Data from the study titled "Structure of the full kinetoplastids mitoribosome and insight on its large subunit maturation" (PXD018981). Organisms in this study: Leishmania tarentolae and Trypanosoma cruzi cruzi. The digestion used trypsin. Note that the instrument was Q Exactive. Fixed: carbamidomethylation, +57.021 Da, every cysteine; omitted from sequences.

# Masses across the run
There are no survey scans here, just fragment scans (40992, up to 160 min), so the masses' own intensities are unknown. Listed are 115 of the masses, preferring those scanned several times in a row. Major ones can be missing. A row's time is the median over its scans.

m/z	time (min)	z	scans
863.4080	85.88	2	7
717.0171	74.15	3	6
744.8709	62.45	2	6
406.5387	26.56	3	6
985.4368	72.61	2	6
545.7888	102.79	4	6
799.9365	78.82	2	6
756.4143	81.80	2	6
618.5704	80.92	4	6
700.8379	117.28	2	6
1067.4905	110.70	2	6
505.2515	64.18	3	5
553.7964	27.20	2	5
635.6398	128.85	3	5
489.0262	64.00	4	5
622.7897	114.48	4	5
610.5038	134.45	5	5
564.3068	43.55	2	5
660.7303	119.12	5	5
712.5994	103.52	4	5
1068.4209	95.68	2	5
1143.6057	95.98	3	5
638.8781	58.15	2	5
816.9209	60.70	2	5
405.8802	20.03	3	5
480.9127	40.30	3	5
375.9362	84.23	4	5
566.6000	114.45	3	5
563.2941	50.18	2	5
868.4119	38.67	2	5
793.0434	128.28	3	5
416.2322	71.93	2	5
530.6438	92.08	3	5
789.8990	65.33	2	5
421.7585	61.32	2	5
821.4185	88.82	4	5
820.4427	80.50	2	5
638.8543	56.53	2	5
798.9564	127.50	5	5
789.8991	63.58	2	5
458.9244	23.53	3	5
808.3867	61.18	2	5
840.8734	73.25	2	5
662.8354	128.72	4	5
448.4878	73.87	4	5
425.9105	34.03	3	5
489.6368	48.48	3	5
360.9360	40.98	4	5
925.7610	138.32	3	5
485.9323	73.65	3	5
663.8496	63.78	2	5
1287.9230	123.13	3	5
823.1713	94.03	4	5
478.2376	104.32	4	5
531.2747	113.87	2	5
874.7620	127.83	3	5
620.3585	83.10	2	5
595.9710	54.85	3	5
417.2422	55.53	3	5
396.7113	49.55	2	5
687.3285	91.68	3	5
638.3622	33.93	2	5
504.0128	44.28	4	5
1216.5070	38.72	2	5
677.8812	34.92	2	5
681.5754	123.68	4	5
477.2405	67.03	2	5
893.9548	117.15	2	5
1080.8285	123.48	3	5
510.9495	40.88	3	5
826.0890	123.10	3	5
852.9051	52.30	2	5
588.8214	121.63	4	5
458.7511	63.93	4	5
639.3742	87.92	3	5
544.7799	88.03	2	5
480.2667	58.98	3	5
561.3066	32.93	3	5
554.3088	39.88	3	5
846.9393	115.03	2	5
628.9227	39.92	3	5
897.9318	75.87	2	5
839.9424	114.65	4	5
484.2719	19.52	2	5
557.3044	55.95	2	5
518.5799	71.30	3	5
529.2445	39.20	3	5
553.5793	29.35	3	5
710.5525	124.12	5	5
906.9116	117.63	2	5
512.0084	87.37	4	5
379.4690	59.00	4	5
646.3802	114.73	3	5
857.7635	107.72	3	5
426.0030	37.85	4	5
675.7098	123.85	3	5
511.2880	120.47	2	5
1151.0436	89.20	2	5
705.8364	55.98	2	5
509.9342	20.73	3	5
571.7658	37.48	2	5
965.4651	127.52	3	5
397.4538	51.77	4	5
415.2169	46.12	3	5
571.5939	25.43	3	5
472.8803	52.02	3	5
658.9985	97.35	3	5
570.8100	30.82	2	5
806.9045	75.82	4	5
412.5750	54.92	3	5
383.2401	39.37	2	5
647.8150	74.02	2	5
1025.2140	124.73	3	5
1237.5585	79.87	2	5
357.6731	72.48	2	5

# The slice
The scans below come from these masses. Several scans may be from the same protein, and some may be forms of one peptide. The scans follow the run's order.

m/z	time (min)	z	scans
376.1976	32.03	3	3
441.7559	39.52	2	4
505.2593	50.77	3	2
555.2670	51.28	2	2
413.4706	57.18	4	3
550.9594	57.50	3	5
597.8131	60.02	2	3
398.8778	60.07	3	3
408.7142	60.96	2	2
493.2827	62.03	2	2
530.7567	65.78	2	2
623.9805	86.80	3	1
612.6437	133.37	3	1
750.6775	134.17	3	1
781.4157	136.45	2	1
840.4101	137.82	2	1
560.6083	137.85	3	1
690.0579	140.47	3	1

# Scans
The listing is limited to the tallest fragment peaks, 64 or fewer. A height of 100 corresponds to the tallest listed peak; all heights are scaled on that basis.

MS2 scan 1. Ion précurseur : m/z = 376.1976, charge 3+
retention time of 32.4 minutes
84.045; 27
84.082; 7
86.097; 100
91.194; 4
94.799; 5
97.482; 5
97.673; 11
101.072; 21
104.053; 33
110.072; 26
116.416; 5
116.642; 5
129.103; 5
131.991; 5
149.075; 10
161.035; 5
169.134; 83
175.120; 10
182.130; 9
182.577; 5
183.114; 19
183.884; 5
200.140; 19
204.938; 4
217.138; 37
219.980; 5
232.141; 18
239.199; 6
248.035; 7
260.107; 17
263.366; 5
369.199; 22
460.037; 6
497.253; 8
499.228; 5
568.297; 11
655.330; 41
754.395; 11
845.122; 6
Proposed peptides: {"LMQVSAQHGR": 0.99}
Protein: Uncharacterized protein (LtaPh_2822600, A0A640KM97)
Fragment assignments:
- Imm-L/I, 86.097
- y6, 655.330
- a2, 217.138
- Imm-M, 104.053
- Imm-Q-NH3, 84.045
- Imm-H, 110.072
- y3, 369.199
- Imm-Q, 101.072
- y2, 232.141
- internal MQ, 260.107
- y7, 754.395
- y5, 568.297
- y1, 175.120
- y4, 497.253

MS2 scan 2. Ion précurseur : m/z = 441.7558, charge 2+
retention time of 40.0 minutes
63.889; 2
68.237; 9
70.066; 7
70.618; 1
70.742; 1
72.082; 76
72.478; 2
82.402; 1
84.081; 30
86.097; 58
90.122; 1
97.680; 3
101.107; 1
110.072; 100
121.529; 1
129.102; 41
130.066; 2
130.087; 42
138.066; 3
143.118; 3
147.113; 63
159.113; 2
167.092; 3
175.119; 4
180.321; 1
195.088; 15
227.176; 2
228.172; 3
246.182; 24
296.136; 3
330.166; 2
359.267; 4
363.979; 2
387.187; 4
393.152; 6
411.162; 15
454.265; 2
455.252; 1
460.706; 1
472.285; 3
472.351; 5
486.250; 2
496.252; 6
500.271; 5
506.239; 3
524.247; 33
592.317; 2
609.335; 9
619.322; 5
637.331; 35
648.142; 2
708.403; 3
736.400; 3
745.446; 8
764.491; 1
Proposed peptides: {"HGTDLLVK": 0.99}
Protein: Uncharacterized protein (LtaPh_2822600, A0A640KM97)
Fragment assignments:
- Imm-H, 110.072
- Imm-V, 72.082
- y1, 147.113
- Imm-L/I, 86.097
- y1-NH3, 130.087
- y1-H2O, 129.102
- b6, 637.331
- b5, 524.247
- Imm-K-NH3, 84.081
- y2, 246.182
- b2, 195.088
- b4, 411.162
- a6, 609.335
- y7, 745.446
- a5, 496.252
- b4-H2O, 393.152
- b6-H2O, 619.322
- y4, 472.351
- internal GTDL, 387.187
- y3, 359.267
- b7, 736.400
- a2, 167.092
- b3, 296.136
- b5-H2O, 506.239
- a7, 708.403
- y2-H2O, 228.172
- internal LL, 227.176
- internal TDL, 330.166
- Imm-K, 101.107

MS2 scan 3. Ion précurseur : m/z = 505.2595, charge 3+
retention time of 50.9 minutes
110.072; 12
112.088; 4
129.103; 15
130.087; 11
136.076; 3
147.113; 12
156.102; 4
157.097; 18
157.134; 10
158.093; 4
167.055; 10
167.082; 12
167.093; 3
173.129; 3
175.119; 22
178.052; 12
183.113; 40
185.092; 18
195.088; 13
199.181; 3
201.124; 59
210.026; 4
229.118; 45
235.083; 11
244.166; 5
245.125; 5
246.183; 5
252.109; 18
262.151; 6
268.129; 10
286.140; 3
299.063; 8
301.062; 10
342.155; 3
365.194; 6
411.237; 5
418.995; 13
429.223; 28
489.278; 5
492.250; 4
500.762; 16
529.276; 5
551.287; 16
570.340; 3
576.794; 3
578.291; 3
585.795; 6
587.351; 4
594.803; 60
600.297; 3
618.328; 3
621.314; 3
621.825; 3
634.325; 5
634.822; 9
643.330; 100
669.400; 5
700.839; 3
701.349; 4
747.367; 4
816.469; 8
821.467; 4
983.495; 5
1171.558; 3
Proposed peptides: {"LDPSTPREENISR": 0.99}
Protein: Uncharacterized protein (LtaPh_2822600, A0A640KM97)
Fragment assignments:
- y11++, 643.330
- y10++, 594.803
- a2, 201.124
- b2, 229.118
- y11+++, 429.223
- y1, 175.119
- internal PS-CO, 157.097
- internal PS, 185.092
- y8++, 500.762
- y9++, 551.287
- internal PS-H2O, 167.082
- internal PST-H2O, 268.129
- y11-NH3++, 634.822
- y10-H2O++, 585.795
- y2, 262.151
- y4, 489.278
- y8-NH3, 983.495
- y2-NH3, 245.125
- y11-H2O++, 634.325
- y6, 747.367
- y8-NH3++, 492.250
- y1-NH3, 158.093
- Imm-R-NH3, 112.088
- internal PST, 286.140
- y12++, 700.839

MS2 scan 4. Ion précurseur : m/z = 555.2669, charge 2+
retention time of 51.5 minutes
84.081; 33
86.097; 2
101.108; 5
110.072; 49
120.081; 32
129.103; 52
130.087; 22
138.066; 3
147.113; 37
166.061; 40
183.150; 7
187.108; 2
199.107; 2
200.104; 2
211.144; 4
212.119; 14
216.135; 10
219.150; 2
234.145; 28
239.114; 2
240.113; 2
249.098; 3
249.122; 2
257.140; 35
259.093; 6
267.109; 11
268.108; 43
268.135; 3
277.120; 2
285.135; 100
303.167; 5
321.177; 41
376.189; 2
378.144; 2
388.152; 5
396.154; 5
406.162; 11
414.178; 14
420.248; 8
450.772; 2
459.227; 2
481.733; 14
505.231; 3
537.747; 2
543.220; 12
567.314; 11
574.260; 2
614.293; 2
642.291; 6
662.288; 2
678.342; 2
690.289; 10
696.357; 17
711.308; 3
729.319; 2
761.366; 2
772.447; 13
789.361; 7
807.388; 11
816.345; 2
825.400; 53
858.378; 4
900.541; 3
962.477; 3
Proposed peptides: {"FHEEFVSSK": 0.99}
Protein: Uncharacterized protein (LtaPh_2822600, A0A640KM97)
Fragment assignments:
- b2, 285.135
- y7, 825.400
- y1-H2O, 129.103
- Imm-H, 110.072
- y3, 321.177
- y1, 147.113
- a2, 257.140
- Imm-K-NH3, 84.081
- Imm-F, 120.081
- y2, 234.145
- y1-NH3, 130.087
- y6, 696.357
- b3, 414.178
- y8++, 481.733
- b4, 543.220
- internal EEF, 406.162
- y5, 567.314
- internal HE, 267.109
- y7-H2O, 807.388
- y2-H2O, 216.135
- b5, 690.289
- y4, 420.248
- b6, 789.361
- internal EE, 259.093
- Imm-K, 101.108
- y3-H2O, 303.167
- internal EEF-H2O, 388.152
- internal HEE, 396.154
- b7-H2O, 858.378
- internal EEFV, 505.231
- internal HE-H2O, 249.098
- internal VS, 187.108
- a6, 761.366
- internal HE-CO, 239.114
- internal EF, 277.120
- internal HEE-H2O, 378.144
- internal EFV, 376.189
- internal EF-CO, 249.122
- y6-H2O, 678.342

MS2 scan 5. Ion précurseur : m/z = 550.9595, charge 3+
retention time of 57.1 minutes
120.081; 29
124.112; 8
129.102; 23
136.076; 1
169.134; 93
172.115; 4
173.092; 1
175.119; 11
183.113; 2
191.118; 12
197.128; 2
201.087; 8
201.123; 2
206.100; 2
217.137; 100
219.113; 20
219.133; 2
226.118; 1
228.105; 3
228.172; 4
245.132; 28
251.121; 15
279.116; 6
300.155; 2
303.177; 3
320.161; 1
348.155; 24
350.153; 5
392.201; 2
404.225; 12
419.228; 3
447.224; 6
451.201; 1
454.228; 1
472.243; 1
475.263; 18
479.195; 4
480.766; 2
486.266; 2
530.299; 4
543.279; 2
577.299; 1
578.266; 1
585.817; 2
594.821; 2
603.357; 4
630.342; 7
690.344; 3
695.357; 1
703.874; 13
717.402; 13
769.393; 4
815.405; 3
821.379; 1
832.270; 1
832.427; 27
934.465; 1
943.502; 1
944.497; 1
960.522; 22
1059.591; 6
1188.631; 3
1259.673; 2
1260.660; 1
Proposed peptides: {"IMFAEVKDNKATQR": 0.99}
Protein: Uncharacterized protein (LtaPh_2822600, A0A640KM97)
Fragment assignments:
- a2, 217.137
- Imm-F, 120.081
- b2, 245.132
- y7, 832.427
- internal FAE, 348.155
- y8, 960.522
- internal FA, 219.113
- y4, 475.263
- internal MF-CO, 251.121
- y12++, 703.874
- y6, 717.402
- internal FA-CO, 191.118
- y3, 404.225
- y1, 175.119
- internal AE, 201.087
- y11++, 630.342
- y9, 1059.591
- internal FAEV, 447.224
- internal MF, 279.116
- internal MFA, 350.153
- y5, 603.357
- y13++, 769.393
- internal VK, 228.172
- internal MFAE, 479.195
- y9++, 530.299
- y2, 303.177
- y10, 1188.631
- y7-NH3, 815.405
- b3, 392.201
- y10++, 594.821
- internal AEV, 300.155
- y11, 1259.673
- y8++, 480.766
- y10-H2O++, 585.817
- internal KDNK, 486.266
- y12-NH3++, 695.357
- y8-NH3 M+1, 944.497
- internal AT, 173.092
- y8-NH3, 943.502
- b8, 934.465
- internal EVKD, 472.243

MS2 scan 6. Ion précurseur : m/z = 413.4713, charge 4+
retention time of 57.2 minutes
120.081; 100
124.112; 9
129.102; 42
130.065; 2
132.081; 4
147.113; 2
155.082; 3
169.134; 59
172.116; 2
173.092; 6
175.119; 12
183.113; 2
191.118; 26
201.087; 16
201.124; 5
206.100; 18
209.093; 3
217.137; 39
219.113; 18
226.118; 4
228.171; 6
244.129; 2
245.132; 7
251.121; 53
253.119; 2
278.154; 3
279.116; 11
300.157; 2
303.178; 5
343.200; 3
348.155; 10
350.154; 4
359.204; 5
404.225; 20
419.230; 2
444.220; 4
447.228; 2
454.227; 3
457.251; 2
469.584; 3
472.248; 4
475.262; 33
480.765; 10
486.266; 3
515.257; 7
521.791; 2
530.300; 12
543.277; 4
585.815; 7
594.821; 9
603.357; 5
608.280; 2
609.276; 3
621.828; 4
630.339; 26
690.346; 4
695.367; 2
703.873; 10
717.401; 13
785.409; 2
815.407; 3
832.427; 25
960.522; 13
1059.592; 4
The same neutral mass as scan 5, in a different charge state and at about the same time. Shared peaks include that scan's y7, y8, y8++, y9, y9++, y10++, y11++ and y12++.
Proposed peptides: {"IMFAEVKDNKATQR": 0.99}
Protein: Uncharacterized protein (LtaPh_2822600, A0A640KM97)
Fragment assignments:
- Imm-F, 120.081
- internal MF-CO, 251.121
- a2, 217.137
- y4, 475.262
- internal FA-CO, 191.118
- y11++, 630.339
- y7, 832.427
- y3, 404.225
- internal FA, 219.113
- internal AE, 201.087
- y8, 960.522
- y6, 717.401
- y9++, 530.300
- y1, 175.119
- internal MF, 279.116
- internal FAE, 348.155
- y8++, 480.765
- y12++, 703.873
- y10++, 594.821
- y10-H2O++, 585.815
- b2, 245.132
- internal VK, 228.171
- internal AT, 173.092
- y5, 603.357
- y6++, 359.204
- y2, 303.178
- y9, 1059.592
- internal MFA, 350.154
- y11-NH3++, 621.828
- y8-NH3++, 472.248
- y7-NH3, 815.407
- y12+++, 469.584
- internal KDNK, 486.266
- internal AT-H2O, 155.082
- internal VKD, 343.200
- internal KD, 244.129
- y4-H2O, 457.251
- y9-NH3++, 521.791
- internal AEV, 300.157

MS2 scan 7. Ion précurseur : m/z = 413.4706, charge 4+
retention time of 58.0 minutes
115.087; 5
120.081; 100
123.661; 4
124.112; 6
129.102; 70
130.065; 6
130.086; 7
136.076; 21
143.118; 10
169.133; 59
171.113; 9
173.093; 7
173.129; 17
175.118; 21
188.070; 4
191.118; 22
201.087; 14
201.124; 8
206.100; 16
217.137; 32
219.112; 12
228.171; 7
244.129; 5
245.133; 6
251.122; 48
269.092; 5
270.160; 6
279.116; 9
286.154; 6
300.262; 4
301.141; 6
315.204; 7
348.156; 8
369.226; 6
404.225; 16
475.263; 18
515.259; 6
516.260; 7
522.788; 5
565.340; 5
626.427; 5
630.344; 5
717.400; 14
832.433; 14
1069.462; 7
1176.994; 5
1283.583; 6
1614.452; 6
The same precursor as scan 6. Shared peaks include scan 6's b2, y1, y3, y4, y6, y7 and y11++.
Proposed peptides: {"IMFAEVKDNKATQR": 0.99}
Protein: Uncharacterized protein (LtaPh_2822600, A0A640KM97)
Fragment assignments:
- Imm-F, 120.081
- a2, 217.137
- y1, 175.118
- y4, 475.263
- y3, 404.225
- y7, 832.433
- y6, 717.400
- internal FAE, 348.156
- b2, 245.133
- y2-NH3, 286.154
- y11++, 630.344

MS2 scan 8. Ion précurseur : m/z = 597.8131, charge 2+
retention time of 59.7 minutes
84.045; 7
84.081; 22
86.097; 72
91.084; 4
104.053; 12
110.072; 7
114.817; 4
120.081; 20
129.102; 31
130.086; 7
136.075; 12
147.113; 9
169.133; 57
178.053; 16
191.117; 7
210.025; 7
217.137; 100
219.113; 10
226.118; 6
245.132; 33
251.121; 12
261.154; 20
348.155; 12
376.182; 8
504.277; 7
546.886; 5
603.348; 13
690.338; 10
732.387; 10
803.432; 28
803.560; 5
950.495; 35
Against scan 7, this peptide measures about 456.24 Da lighter. Recurring here: that scan's b2. Moved by the same mass: scan 7's y6 to 261.154 (y2 here), y7 to 376.182 (y3 here).
Proposed peptides: {"IMFAEVKDNK": 0.99}
Protein: Uncharacterized protein (LtaPh_2822600, A0A640KM97)
Fragment assignments:
- a2, 217.137
- Imm-L/I, 86.097
- y8, 950.495
- b2, 245.132
- y1-H2O, 129.102
- y7, 803.432
- Imm-K-NH3, 84.081
- y2, 261.154
- Imm-F, 120.081
- y5, 603.348
- Imm-M, 104.053
- internal FAE, 348.155
- y6, 732.387
- internal FA, 219.113
- y1, 147.113
- y3, 376.182
- y1-NH3, 130.086
- Imm-E-H2O, 84.045
- y4, 504.277
- internal FA-CO, 191.117

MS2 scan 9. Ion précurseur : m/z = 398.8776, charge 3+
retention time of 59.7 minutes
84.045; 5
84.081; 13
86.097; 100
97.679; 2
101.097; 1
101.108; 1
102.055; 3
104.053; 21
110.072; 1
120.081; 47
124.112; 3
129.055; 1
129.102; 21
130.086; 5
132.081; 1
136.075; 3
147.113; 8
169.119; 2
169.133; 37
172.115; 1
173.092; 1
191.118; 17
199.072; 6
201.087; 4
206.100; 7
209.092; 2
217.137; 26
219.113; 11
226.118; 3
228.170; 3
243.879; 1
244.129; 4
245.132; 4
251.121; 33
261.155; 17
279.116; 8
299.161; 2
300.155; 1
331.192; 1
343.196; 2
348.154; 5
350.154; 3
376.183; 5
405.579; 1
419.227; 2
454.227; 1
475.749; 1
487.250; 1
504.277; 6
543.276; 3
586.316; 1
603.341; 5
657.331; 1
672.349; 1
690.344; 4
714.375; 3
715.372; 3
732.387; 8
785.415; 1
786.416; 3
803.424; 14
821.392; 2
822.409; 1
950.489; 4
The same neutral mass as scan 8, at another charge and at about the same time. Shared peaks include scan 8's y1, y2, y3, y4, y5, y6, y7 and y8.
Proposed peptides: {"IMFAEVKDNK": 0.99}
Protein: Uncharacterized protein (LtaPh_2822600, A0A640KM97)
Fragment assignments:
- Imm-L/I, 86.097
- Imm-F, 120.081
- internal MF-CO, 251.121
- a2, 217.137
- y1-H2O, 129.102
- Imm-M, 104.053
- internal FA-CO, 191.118
- y2, 261.155
- y7, 803.424
- Imm-K-NH3, 84.081
- internal FA, 219.113
- y1, 147.113
- y6, 732.387
- internal MF, 279.116
- y4, 504.277
- Imm-E-H2O, 84.045
- y1-NH3, 130.086
- y5, 603.341
- y3, 376.183
- internal FAE, 348.154
- y8, 950.489
- b2, 245.132
- y2-NH3, 244.129
- internal AE, 201.087
- internal VK, 228.170
- Imm-E, 102.055
- internal MFA, 350.154
- y6-H2O, 714.375
- internal VKD, 343.196
- y4-NH3, 487.250
- internal AE-CO, 173.092
- Imm-K, 101.108
- y8++, 475.749
- y5-NH3, 586.316
- internal AEV, 300.155
- y7-H2O, 785.415

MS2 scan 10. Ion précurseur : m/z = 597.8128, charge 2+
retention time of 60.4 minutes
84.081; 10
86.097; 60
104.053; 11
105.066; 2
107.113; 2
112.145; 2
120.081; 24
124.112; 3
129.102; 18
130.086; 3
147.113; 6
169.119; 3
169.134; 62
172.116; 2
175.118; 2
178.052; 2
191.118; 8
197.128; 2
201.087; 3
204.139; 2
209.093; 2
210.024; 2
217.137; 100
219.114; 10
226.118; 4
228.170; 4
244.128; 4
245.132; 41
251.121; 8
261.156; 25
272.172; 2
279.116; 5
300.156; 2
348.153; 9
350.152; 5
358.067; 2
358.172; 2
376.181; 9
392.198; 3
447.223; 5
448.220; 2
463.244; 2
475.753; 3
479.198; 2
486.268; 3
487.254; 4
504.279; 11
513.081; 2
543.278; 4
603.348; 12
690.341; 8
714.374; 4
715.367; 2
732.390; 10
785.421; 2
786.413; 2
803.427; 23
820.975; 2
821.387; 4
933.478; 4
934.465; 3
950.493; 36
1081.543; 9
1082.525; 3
The same neutral mass as scan 9, at another charge. The peaks in common include scan 9's y2, y3, y4, y5, y6, y7, y8 and y8++.
Proposed peptides: {"IMFAEVKDNK": 0.99}
Protein: Uncharacterized protein (LtaPh_2822600, A0A640KM97)
Fragment assignments:
- a2, 217.137
- Imm-L/I, 86.097
- b2, 245.132
- y8, 950.493
- y2, 261.156
- Imm-F, 120.081
- y7, 803.427
- y1-H2O, 129.102
- y5, 603.348
- y4, 504.279
- Imm-M, 104.053
- y6, 732.390
- Imm-K-NH3, 84.081
- internal FA, 219.114
- internal FAE, 348.153
- y9, 1081.543
- y3, 376.181
- internal MF-CO, 251.121
- internal FA-CO, 191.118
- y1, 147.113
- internal MF, 279.116
- internal FAEV, 447.223
- internal MFA, 350.152
- internal VK, 228.170
- y4-NH3, 487.254
- y6-H2O, 714.374
- y8-NH3, 933.478
- y2-NH3, 244.128
- b3, 392.198
- b8, 934.465
- y4-H2O, 486.268
- internal AE, 201.087
- y1-NH3, 130.086
- y8++, 475.753
- internal AEV, 300.156
- y6-NH3, 715.367
- internal MFAE, 479.198
- y3-H2O, 358.172
- y7-H2O, 785.421

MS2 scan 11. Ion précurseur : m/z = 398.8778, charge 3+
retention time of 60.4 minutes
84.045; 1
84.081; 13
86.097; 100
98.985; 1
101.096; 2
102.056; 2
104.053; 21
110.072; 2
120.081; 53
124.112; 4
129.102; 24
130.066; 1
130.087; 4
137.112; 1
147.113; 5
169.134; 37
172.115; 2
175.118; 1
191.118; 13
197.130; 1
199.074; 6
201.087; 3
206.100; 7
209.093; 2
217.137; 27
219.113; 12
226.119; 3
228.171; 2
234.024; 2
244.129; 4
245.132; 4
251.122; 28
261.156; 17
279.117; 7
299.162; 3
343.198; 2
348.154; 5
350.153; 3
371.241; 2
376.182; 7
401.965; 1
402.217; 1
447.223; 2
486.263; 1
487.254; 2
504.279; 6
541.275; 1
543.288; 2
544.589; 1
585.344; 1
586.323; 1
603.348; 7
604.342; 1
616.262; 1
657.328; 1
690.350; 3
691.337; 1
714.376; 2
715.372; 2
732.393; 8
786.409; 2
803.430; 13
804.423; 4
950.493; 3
Same neutral mass as scan 8, at another charge. Shared peaks include that scan's y1, y2, y3, y4, y5, y6, y7 and y8.
Proposed peptides: {"IMFAEVKDNK": 0.99}
Protein: Uncharacterized protein (LtaPh_2822600, A0A640KM97)
Fragment assignments:
- Imm-L/I, 86.097
- Imm-F, 120.081
- internal MF-CO, 251.122
- a2, 217.137
- y1-H2O, 129.102
- Imm-M, 104.053
- y2, 261.156
- y7, 803.430
- Imm-K-NH3, 84.081
- internal FA-CO, 191.118
- internal FA, 219.113
- y6, 732.393
- internal MF, 279.117
- y3, 376.182
- y5, 603.348
- y4, 504.279
- y1, 147.113
- internal FAE, 348.154
- b2, 245.132
- y1-NH3, 130.087
- y2-NH3, 244.129
- internal AE, 201.087
- internal MFA, 350.153
- y8, 950.493
- internal VKD, 343.198
- internal VK, 228.171
- y7-NH3, 786.409
- y6-NH3, 715.372
- Imm-E, 102.056
- internal FAEV, 447.223
- y6-H2O, 714.376
- y4-NH3, 487.254
- b6, 691.337
- Imm-E-H2O, 84.045
- y9++, 541.275
- y4-H2O, 486.263
- y7++, 402.217
- y5-H2O, 585.344
- y5-NH3, 586.323

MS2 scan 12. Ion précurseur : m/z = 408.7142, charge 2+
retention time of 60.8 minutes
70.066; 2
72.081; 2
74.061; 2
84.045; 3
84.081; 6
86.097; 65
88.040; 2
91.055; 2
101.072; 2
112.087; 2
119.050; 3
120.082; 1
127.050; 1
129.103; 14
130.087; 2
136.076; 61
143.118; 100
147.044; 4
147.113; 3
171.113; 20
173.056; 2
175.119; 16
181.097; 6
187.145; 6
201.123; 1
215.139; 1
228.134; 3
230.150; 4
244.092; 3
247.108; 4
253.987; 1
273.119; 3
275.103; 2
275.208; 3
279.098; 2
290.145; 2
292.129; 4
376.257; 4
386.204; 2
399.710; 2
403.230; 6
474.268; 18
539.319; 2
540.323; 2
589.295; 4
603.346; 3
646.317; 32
Proposed peptides: {"GLGDALDR": 0.99}
Protein: Uncharacterized protein (LtaPh_2822600, A0A640KM97)
Fragment assignments:
- a2, 143.118
- Imm-L/I, 86.097
- y6, 646.317
- b2, 171.113
- y4, 474.268
- y1, 175.119
- y3, 403.230
- y5, 589.295
- b3, 228.134
- internal GDA, 244.092
- y2-NH3, 273.119
- y2, 290.145
- y3-NH3, 386.204
- Imm-R-NH3, 112.087
- prec-H2O++, 399.710
- Imm-D, 88.040
- internal GD, 173.056

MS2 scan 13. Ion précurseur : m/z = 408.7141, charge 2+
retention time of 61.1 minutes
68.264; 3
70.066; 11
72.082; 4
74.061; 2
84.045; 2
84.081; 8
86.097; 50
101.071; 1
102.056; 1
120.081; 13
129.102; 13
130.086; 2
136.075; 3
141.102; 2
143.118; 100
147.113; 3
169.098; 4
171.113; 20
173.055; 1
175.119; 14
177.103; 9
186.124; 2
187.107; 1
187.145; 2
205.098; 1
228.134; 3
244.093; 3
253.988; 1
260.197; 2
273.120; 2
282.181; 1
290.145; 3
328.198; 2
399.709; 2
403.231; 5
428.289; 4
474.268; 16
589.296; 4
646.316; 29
The same precursor as scan 12 and at about the same time. The peaks in common include scan 12's b2, b3, y1, y2, y3, y4, y5 and y6.
Proposed peptides: {"GLGDALDR": 0.99}
Protein: Uncharacterized protein (LtaPh_2822600, A0A640KM97)
Fragment assignments:
- a2, 143.118
- Imm-L/I, 86.097
- y6, 646.316
- b2, 171.113
- y4, 474.268
- y1, 175.119
- y3, 403.231
- y5, 589.296
- y2, 290.145
- internal GDA, 244.093
- b3, 228.134
- y2-NH3, 273.120
- prec-H2O++, 399.709
- internal GD, 173.055

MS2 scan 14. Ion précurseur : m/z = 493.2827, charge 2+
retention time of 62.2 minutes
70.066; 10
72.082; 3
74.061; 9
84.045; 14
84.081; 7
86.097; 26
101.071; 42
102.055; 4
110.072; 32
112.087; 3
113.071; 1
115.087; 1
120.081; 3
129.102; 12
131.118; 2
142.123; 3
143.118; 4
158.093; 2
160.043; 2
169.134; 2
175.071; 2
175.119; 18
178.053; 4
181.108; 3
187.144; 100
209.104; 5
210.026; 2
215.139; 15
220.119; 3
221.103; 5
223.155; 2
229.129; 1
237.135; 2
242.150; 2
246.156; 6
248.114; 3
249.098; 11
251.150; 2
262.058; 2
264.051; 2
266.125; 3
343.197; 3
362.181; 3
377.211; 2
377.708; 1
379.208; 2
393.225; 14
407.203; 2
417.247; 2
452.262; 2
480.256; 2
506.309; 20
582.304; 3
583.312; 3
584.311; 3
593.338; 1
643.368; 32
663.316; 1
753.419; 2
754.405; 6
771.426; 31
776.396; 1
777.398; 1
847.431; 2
Proposed peptides: {"TIQHLFAR": 0.99}
Protein: Uncharacterized protein (LtaPh_2822600, A0A640KM97)
Fragment assignments:
- a2, 187.144
- Imm-Q, 101.071
- y5, 643.368
- Imm-H, 110.072
- y6, 771.426
- Imm-L/I, 86.097
- y4, 506.309
- y1, 175.119
- b2, 215.139
- y3, 393.225
- Imm-Q-NH3, 84.045
- a1, 74.061
- y6-NH3, 754.405
- y2, 246.156
- Imm-F, 120.081
- b3, 343.197
- internal QH, 266.125
- Imm-R-NH3, 112.087
- internal IQ, 242.150
- internal IQH, 379.208
- internal HL, 251.150
- y1-NH3, 158.093
- a4, 452.262
- b4, 480.256
- internal HL-CO, 223.155
- y2-NH3, 229.129
- b5, 593.338
- y6-NH3++, 377.708
Further peaks fit a co-eluting peptide: HALMDLER/2 at m/z 492.75, with b2 209.104, y3 417.247, y5 663.316, y6 776.396, y7 847.431

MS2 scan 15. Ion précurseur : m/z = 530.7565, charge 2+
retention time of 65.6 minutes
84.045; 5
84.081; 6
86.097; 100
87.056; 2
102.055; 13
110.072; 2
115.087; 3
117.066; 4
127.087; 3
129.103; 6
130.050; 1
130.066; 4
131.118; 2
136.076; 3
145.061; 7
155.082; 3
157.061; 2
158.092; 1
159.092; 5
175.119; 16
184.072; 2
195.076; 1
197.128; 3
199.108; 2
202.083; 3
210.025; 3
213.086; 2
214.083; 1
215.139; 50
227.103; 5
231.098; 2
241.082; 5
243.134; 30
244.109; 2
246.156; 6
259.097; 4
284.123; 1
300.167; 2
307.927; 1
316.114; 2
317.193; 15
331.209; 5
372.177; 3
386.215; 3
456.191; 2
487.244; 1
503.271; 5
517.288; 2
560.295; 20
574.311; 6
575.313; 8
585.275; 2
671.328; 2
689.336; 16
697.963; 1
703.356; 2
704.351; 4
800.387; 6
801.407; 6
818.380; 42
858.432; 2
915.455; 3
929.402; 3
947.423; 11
Proposed peptides: {"LEEEGWAAR": 0.99}
Protein: Uncharacterized protein (LtaPh_2822600, A0A640KM97)
Fragment assignments:
- Imm-L/I, 86.097
- a2, 215.139
- y7, 818.380
- b2, 243.134
- y5, 560.295
- y6, 689.336
- y1, 175.119
- y3, 317.193
- Imm-E, 102.055
- y8, 947.423
- y2, 246.156
- y4, 503.271
- Imm-E-H2O, 84.045
- Imm-W, 159.092
- b3, 372.177
- internal GW, 244.109
- y3-NH3, 300.167
- internal EEG, 316.114
- y6-H2O, 671.328
- y1-NH3, 158.092

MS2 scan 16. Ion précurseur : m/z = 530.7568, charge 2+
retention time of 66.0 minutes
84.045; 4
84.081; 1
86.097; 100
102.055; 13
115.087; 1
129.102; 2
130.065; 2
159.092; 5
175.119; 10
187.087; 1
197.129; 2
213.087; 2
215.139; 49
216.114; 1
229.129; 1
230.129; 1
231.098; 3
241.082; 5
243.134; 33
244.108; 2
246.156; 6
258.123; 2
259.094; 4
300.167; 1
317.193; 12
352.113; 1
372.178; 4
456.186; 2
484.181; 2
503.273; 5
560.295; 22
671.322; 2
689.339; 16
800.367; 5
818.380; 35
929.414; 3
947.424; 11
The same precursor as scan 15 and at about the same time. Recurring here: scan 15's y1, y2, y3, y4, y5, y6, y7 and y8.
Proposed peptides: {"LEEEGWAAR": 0.99}
Protein: Uncharacterized protein (LtaPh_2822600, A0A640KM97)
Fragment assignments:
- Imm-L/I, 86.097
- a2, 215.139
- y7, 818.380
- b2, 243.134
- y5, 560.295
- y6, 689.339
- Imm-E, 102.055
- y3, 317.193
- y8, 947.424
- y1, 175.119
- y2, 246.156
- internal EE-H2O, 241.082
- Imm-W, 159.092
- y4, 503.273
- y7-H2O, 800.367
- Imm-E-H2O, 84.045
- b3, 372.178
- internal EE, 259.094
- y8-H2O, 929.414
- internal EE-CO, 231.098
- internal WA, 258.123
- internal GW, 244.108
- y6-H2O, 671.322
- y2-NH3, 229.129
- internal WA-CO, 230.129
- y3-NH3, 300.167
- internal GW-CO, 216.114

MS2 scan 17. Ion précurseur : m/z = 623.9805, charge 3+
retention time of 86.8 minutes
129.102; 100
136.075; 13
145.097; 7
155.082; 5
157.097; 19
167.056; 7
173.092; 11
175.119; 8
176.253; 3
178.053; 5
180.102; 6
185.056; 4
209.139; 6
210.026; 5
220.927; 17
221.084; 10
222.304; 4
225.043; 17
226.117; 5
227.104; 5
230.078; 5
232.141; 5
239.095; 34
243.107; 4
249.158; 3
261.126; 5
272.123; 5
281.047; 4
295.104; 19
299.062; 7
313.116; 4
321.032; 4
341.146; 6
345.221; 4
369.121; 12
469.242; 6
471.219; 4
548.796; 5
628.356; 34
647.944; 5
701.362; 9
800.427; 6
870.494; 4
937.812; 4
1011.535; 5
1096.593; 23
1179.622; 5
Proposed peptides: {"GVDNQLM[Oxidation]PENKPWLGR": 0.99}
Protein: Uncharacterized protein (LtaPh_2822600, A0A640KM97)
Fragment assignments:
- a2, 129.102
- y5, 628.356
- y9, 1096.593
- b2, 157.097
- y1, 175.119
- internal PEN, 341.146
- internal PENK, 469.242
- y2, 232.141
- internal LM[Oxidation], 261.126
- internal PE, 227.104
- y10-CH4SO, 1179.622
- b3, 272.123
- internal DN, 230.078
- y9++, 548.796
- internal NQ, 243.107
- y3, 345.221
- y7, 870.494
- internal DNQL, 471.219

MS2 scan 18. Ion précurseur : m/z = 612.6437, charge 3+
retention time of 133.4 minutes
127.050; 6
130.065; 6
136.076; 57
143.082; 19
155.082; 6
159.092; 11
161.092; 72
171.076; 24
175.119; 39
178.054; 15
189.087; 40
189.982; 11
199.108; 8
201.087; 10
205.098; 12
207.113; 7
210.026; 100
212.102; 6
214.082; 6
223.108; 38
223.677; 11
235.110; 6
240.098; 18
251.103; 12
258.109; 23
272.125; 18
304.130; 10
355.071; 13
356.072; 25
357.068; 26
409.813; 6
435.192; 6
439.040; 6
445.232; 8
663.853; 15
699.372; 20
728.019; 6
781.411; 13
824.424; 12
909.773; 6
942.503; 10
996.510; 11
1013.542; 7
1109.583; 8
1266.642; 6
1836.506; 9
Proposed peptides: {"TSSYAEALAVFYAMRR": 0.90}
Protein: Uncharacterized protein (LtaPh_2822600, A0A640KM97)
Fragment assignments:
- a2, 161.092
- Imm-Y, 136.076
- b2, 189.087
- y1, 175.119
- internal SY-CO, 223.108
- b2-H2O, 171.076
- b3-H2O, 258.109
- y12++, 699.372
- internal AEA, 272.125
- y11++, 663.853
- internal SY, 251.103
- y14++, 824.424
- y8-NH3, 996.510
- y7, 942.503
- internal AE, 201.087
- y9-NH3, 1109.583
- y3-NH3, 445.232
- internal YA-CO, 207.113
- y8, 1013.542
- internal YA, 235.110

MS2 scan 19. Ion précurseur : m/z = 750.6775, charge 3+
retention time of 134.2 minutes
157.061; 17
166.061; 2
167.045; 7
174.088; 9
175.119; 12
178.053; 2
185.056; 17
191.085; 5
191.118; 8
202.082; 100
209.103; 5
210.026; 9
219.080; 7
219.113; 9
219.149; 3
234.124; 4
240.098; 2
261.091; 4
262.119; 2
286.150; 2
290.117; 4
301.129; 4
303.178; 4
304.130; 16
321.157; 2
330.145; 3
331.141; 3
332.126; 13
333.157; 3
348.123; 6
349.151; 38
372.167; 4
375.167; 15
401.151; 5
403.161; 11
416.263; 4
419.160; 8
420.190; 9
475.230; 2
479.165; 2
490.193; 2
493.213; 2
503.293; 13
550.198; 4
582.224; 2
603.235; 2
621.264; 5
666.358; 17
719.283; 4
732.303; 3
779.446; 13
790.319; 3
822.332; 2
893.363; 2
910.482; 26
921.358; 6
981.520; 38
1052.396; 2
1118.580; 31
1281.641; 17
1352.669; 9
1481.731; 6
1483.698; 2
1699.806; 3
Proposed peptides: {"SNFAMSMEAYHAMLYSLQR": 0.99}
Protein: Uncharacterized protein (LtaPh_2822600, A0A640KM97)
Fragment assignments:
- b2, 202.082
- y8, 981.520
- b3, 349.151
- y9, 1118.580
- y7, 910.482
- b2-NH3, 185.056
- y5, 666.358
- y10, 1281.641
- y4, 503.293
- b3-NH3, 332.126
- y6, 779.446
- y1, 175.119
- b4-NH3, 403.161
- b4, 420.190
- a2, 174.088
- internal FA, 219.113
- y11, 1352.669
- internal FA-CO, 191.118
- internal SMEA, 419.160
- internal MS, 219.080
- internal SME, 348.123
- y12, 1481.731
- internal MS-CO, 191.085
- internal HA, 209.103
- internal AYH, 372.167
- internal YH, 301.129
- y3, 416.263
- y2, 303.178
- internal NF-CO, 234.124
- internal ME, 261.091
- internal AMS, 290.117
- b3-H2O, 331.141
- y14, 1699.806
- internal NFA, 333.157
- internal MSME, 479.165
- y2-NH3, 286.150
- a3, 321.157
- internal NF, 262.119

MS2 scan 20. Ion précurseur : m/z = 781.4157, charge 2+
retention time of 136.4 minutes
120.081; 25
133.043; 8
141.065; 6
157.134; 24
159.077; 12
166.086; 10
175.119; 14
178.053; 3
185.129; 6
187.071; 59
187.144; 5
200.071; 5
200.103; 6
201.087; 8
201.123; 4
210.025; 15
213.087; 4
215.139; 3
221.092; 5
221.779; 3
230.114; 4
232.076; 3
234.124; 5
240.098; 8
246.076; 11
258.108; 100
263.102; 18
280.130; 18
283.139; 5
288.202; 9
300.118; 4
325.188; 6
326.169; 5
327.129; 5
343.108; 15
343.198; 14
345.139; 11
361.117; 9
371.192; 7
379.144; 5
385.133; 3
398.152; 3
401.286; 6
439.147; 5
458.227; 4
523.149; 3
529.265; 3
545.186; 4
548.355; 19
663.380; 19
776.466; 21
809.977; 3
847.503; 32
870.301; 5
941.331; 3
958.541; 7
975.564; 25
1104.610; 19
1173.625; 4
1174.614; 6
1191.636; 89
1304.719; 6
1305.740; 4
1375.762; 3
Proposed peptides: {"GEAISEQALDFILR": 0.99}
Protein: Uncharacterized protein (LtaPh_2822600, A0A640KM97)
Fragment assignments:
- b3, 258.108
- y10, 1191.636
- b2, 187.071
- y7, 847.503
- Imm-F, 120.081
- y8, 975.564
- internal AI-CO, 157.134
- y6, 776.466
- y4, 548.355
- y5, 663.380
- y9, 1104.610
- internal DF, 263.102
- y1, 175.119
- a4, 343.198
- a2, 159.077
- internal SEQ, 345.139
- y2, 288.202
- internal EA, 201.087
- b3-H2O, 240.098
- b4, 371.192
- y8-NH3, 958.541
- y11, 1304.719
- internal AI, 185.129
- y3, 401.286
- internal QA, 200.103
- y10-NH3, 1174.614
- internal SEQ-H2O, 327.129
- a3, 230.114
- internal IS, 201.123
- b5, 458.227
- y10-H2O, 1173.625
- y12, 1375.762

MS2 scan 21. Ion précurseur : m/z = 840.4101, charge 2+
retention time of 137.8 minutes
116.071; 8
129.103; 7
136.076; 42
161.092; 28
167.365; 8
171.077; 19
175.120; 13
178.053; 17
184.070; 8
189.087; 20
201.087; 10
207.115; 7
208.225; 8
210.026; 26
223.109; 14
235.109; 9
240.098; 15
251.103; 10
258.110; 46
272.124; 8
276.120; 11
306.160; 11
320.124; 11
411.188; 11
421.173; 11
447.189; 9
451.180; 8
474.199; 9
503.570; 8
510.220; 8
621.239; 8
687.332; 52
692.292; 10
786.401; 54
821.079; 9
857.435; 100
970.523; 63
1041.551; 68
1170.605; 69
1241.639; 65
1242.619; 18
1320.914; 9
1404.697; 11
Relative to scan 18, the neutral mass is about 156.10 Da lighter. The peaks in common include scan 18's b2 and y1. Moved by the same mass: scan 18's y7 to 786.401 (y6 here), y8 to 857.435 (y7 here).
Proposed peptides: {"TSSYAEALAVFYAMR": 0.99}
Protein: Uncharacterized protein (LtaPh_2822600, A0A640KM97)
Fragment assignments:
- y7, 857.435
- y10, 1170.605
- y9, 1041.551
- y11, 1241.639
- y8, 970.523
- y6, 786.401
- y5, 687.332
- b3-H2O, 258.110
- Imm-Y, 136.076
- a2, 161.092
- b2, 189.087
- b2-H2O, 171.077
- internal SY-CO, 223.109
- y1, 175.120
- b4-H2O, 421.173
- y2, 306.160
- y12, 1404.697
- b3, 276.120
- internal AE, 201.087
- b7-H2O, 692.292
- internal SY, 251.103
- internal YA, 235.109
- internal SYAE, 451.180
- internal AEA, 272.124
- b5, 510.220
- internal YA-CO, 207.115

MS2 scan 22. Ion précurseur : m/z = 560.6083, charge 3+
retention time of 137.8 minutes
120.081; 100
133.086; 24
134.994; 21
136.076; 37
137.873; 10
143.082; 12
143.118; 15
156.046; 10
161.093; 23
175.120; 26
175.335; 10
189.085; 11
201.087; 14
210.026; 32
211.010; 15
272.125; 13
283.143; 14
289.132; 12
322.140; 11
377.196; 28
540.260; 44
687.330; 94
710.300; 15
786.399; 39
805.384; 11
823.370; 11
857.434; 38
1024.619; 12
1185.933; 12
The same neutral mass as scan 21, at another charge and at about the same time. The peaks in common include that scan's b2, y1, y5, y6 and y7.
Proposed peptides: {"TSSYAEALAVFYAMR": 0.99}
Protein: Uncharacterized protein (LtaPh_2822600, A0A640KM97)
Fragment assignments:
- Imm-F, 120.081
- y5, 687.330
- y4, 540.260
- y6, 786.399
- y7, 857.434
- Imm-Y, 136.076
- y3, 377.196
- y1, 175.120
- a2, 161.093
- b7, 710.300
- internal AE, 201.087
- internal AEA, 272.125
- y2-NH3, 289.132
- b2, 189.085
- internal SYA, 322.140
- b8, 823.370
- b8-H2O, 805.384

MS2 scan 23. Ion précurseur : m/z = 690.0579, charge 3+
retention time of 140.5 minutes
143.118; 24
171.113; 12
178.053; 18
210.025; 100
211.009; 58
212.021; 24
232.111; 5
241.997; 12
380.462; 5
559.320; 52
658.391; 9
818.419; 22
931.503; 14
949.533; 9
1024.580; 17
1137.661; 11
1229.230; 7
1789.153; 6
Proposed peptides: {"GLGDALDRLLLLCVPLSSR": 0.90}
Protein: Uncharacterized protein (LtaPh_2822600, A0A640KM97)
Fragment assignments:
- y5, 559.320
- a2, 143.118
- y7, 818.419
- b10, 1024.580
- y8, 931.503
- b2, 171.113
- b11, 1137.661
- y6, 658.391
- y17++, 949.533

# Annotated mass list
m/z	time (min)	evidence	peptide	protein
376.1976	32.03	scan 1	LMQVSAQHGR	Uncharacterized protein (A0A640KM97)
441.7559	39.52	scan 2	HGTDLLVK	Uncharacterized protein (A0A640KM97)
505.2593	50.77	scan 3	LDPSTPREENISR	Uncharacterized protein (A0A640KM97)
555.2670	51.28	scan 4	FHEEFVSSK	Uncharacterized protein (A0A640KM97)
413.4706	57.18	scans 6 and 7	IMFAEVKDNKATQR	Uncharacterized protein (A0A640KM97)
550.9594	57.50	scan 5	IMFAEVKDNKATQR	Uncharacterized protein (A0A640KM97)
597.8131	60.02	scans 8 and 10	IMFAEVKDNK	Uncharacterized protein (A0A640KM97)
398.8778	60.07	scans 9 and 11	IMFAEVKDNK	Uncharacterized protein (A0A640KM97)
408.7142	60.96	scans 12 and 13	GLGDALDR	Uncharacterized protein (A0A640KM97)
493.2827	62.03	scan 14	TIQHLFAR	Uncharacterized protein (A0A640KM97)
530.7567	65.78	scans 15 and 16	LEEEGWAAR	Uncharacterized protein (A0A640KM97)
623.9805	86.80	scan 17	GVDNQLM[Oxidation]PENKPWLGR	Uncharacterized protein (A0A640KM97)
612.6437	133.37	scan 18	TSSYAEALAVFYAMRR	Uncharacterized protein (A0A640KM97)
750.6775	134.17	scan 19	SNFAMSMEAYHAMLYSLQR	Uncharacterized protein (A0A640KM97)
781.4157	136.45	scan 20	GEAISEQALDFILR	Uncharacterized protein (A0A640KM97)
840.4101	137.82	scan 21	TSSYAEALAVFYAMR	Uncharacterized protein (A0A640KM97)
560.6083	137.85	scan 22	TSSYAEALAVFYAMR	Uncharacterized protein (A0A640KM97)
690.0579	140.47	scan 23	GLGDALDRLLLLCVPLSSR	Uncharacterized protein (A0A640KM97)

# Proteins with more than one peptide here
- Scans 1, 2, 3, 4, 5, 6, 7, 8, 9, 10, 11, 12, 13, 14, 15, 16, 17, 18, 19, 20, 21, 22 and 23: 15 peptides of Uncharacterized protein (LtaPh_2822600, A0A640KM97). These scans cover residues 146-195 and 201-305 of its 330 residues.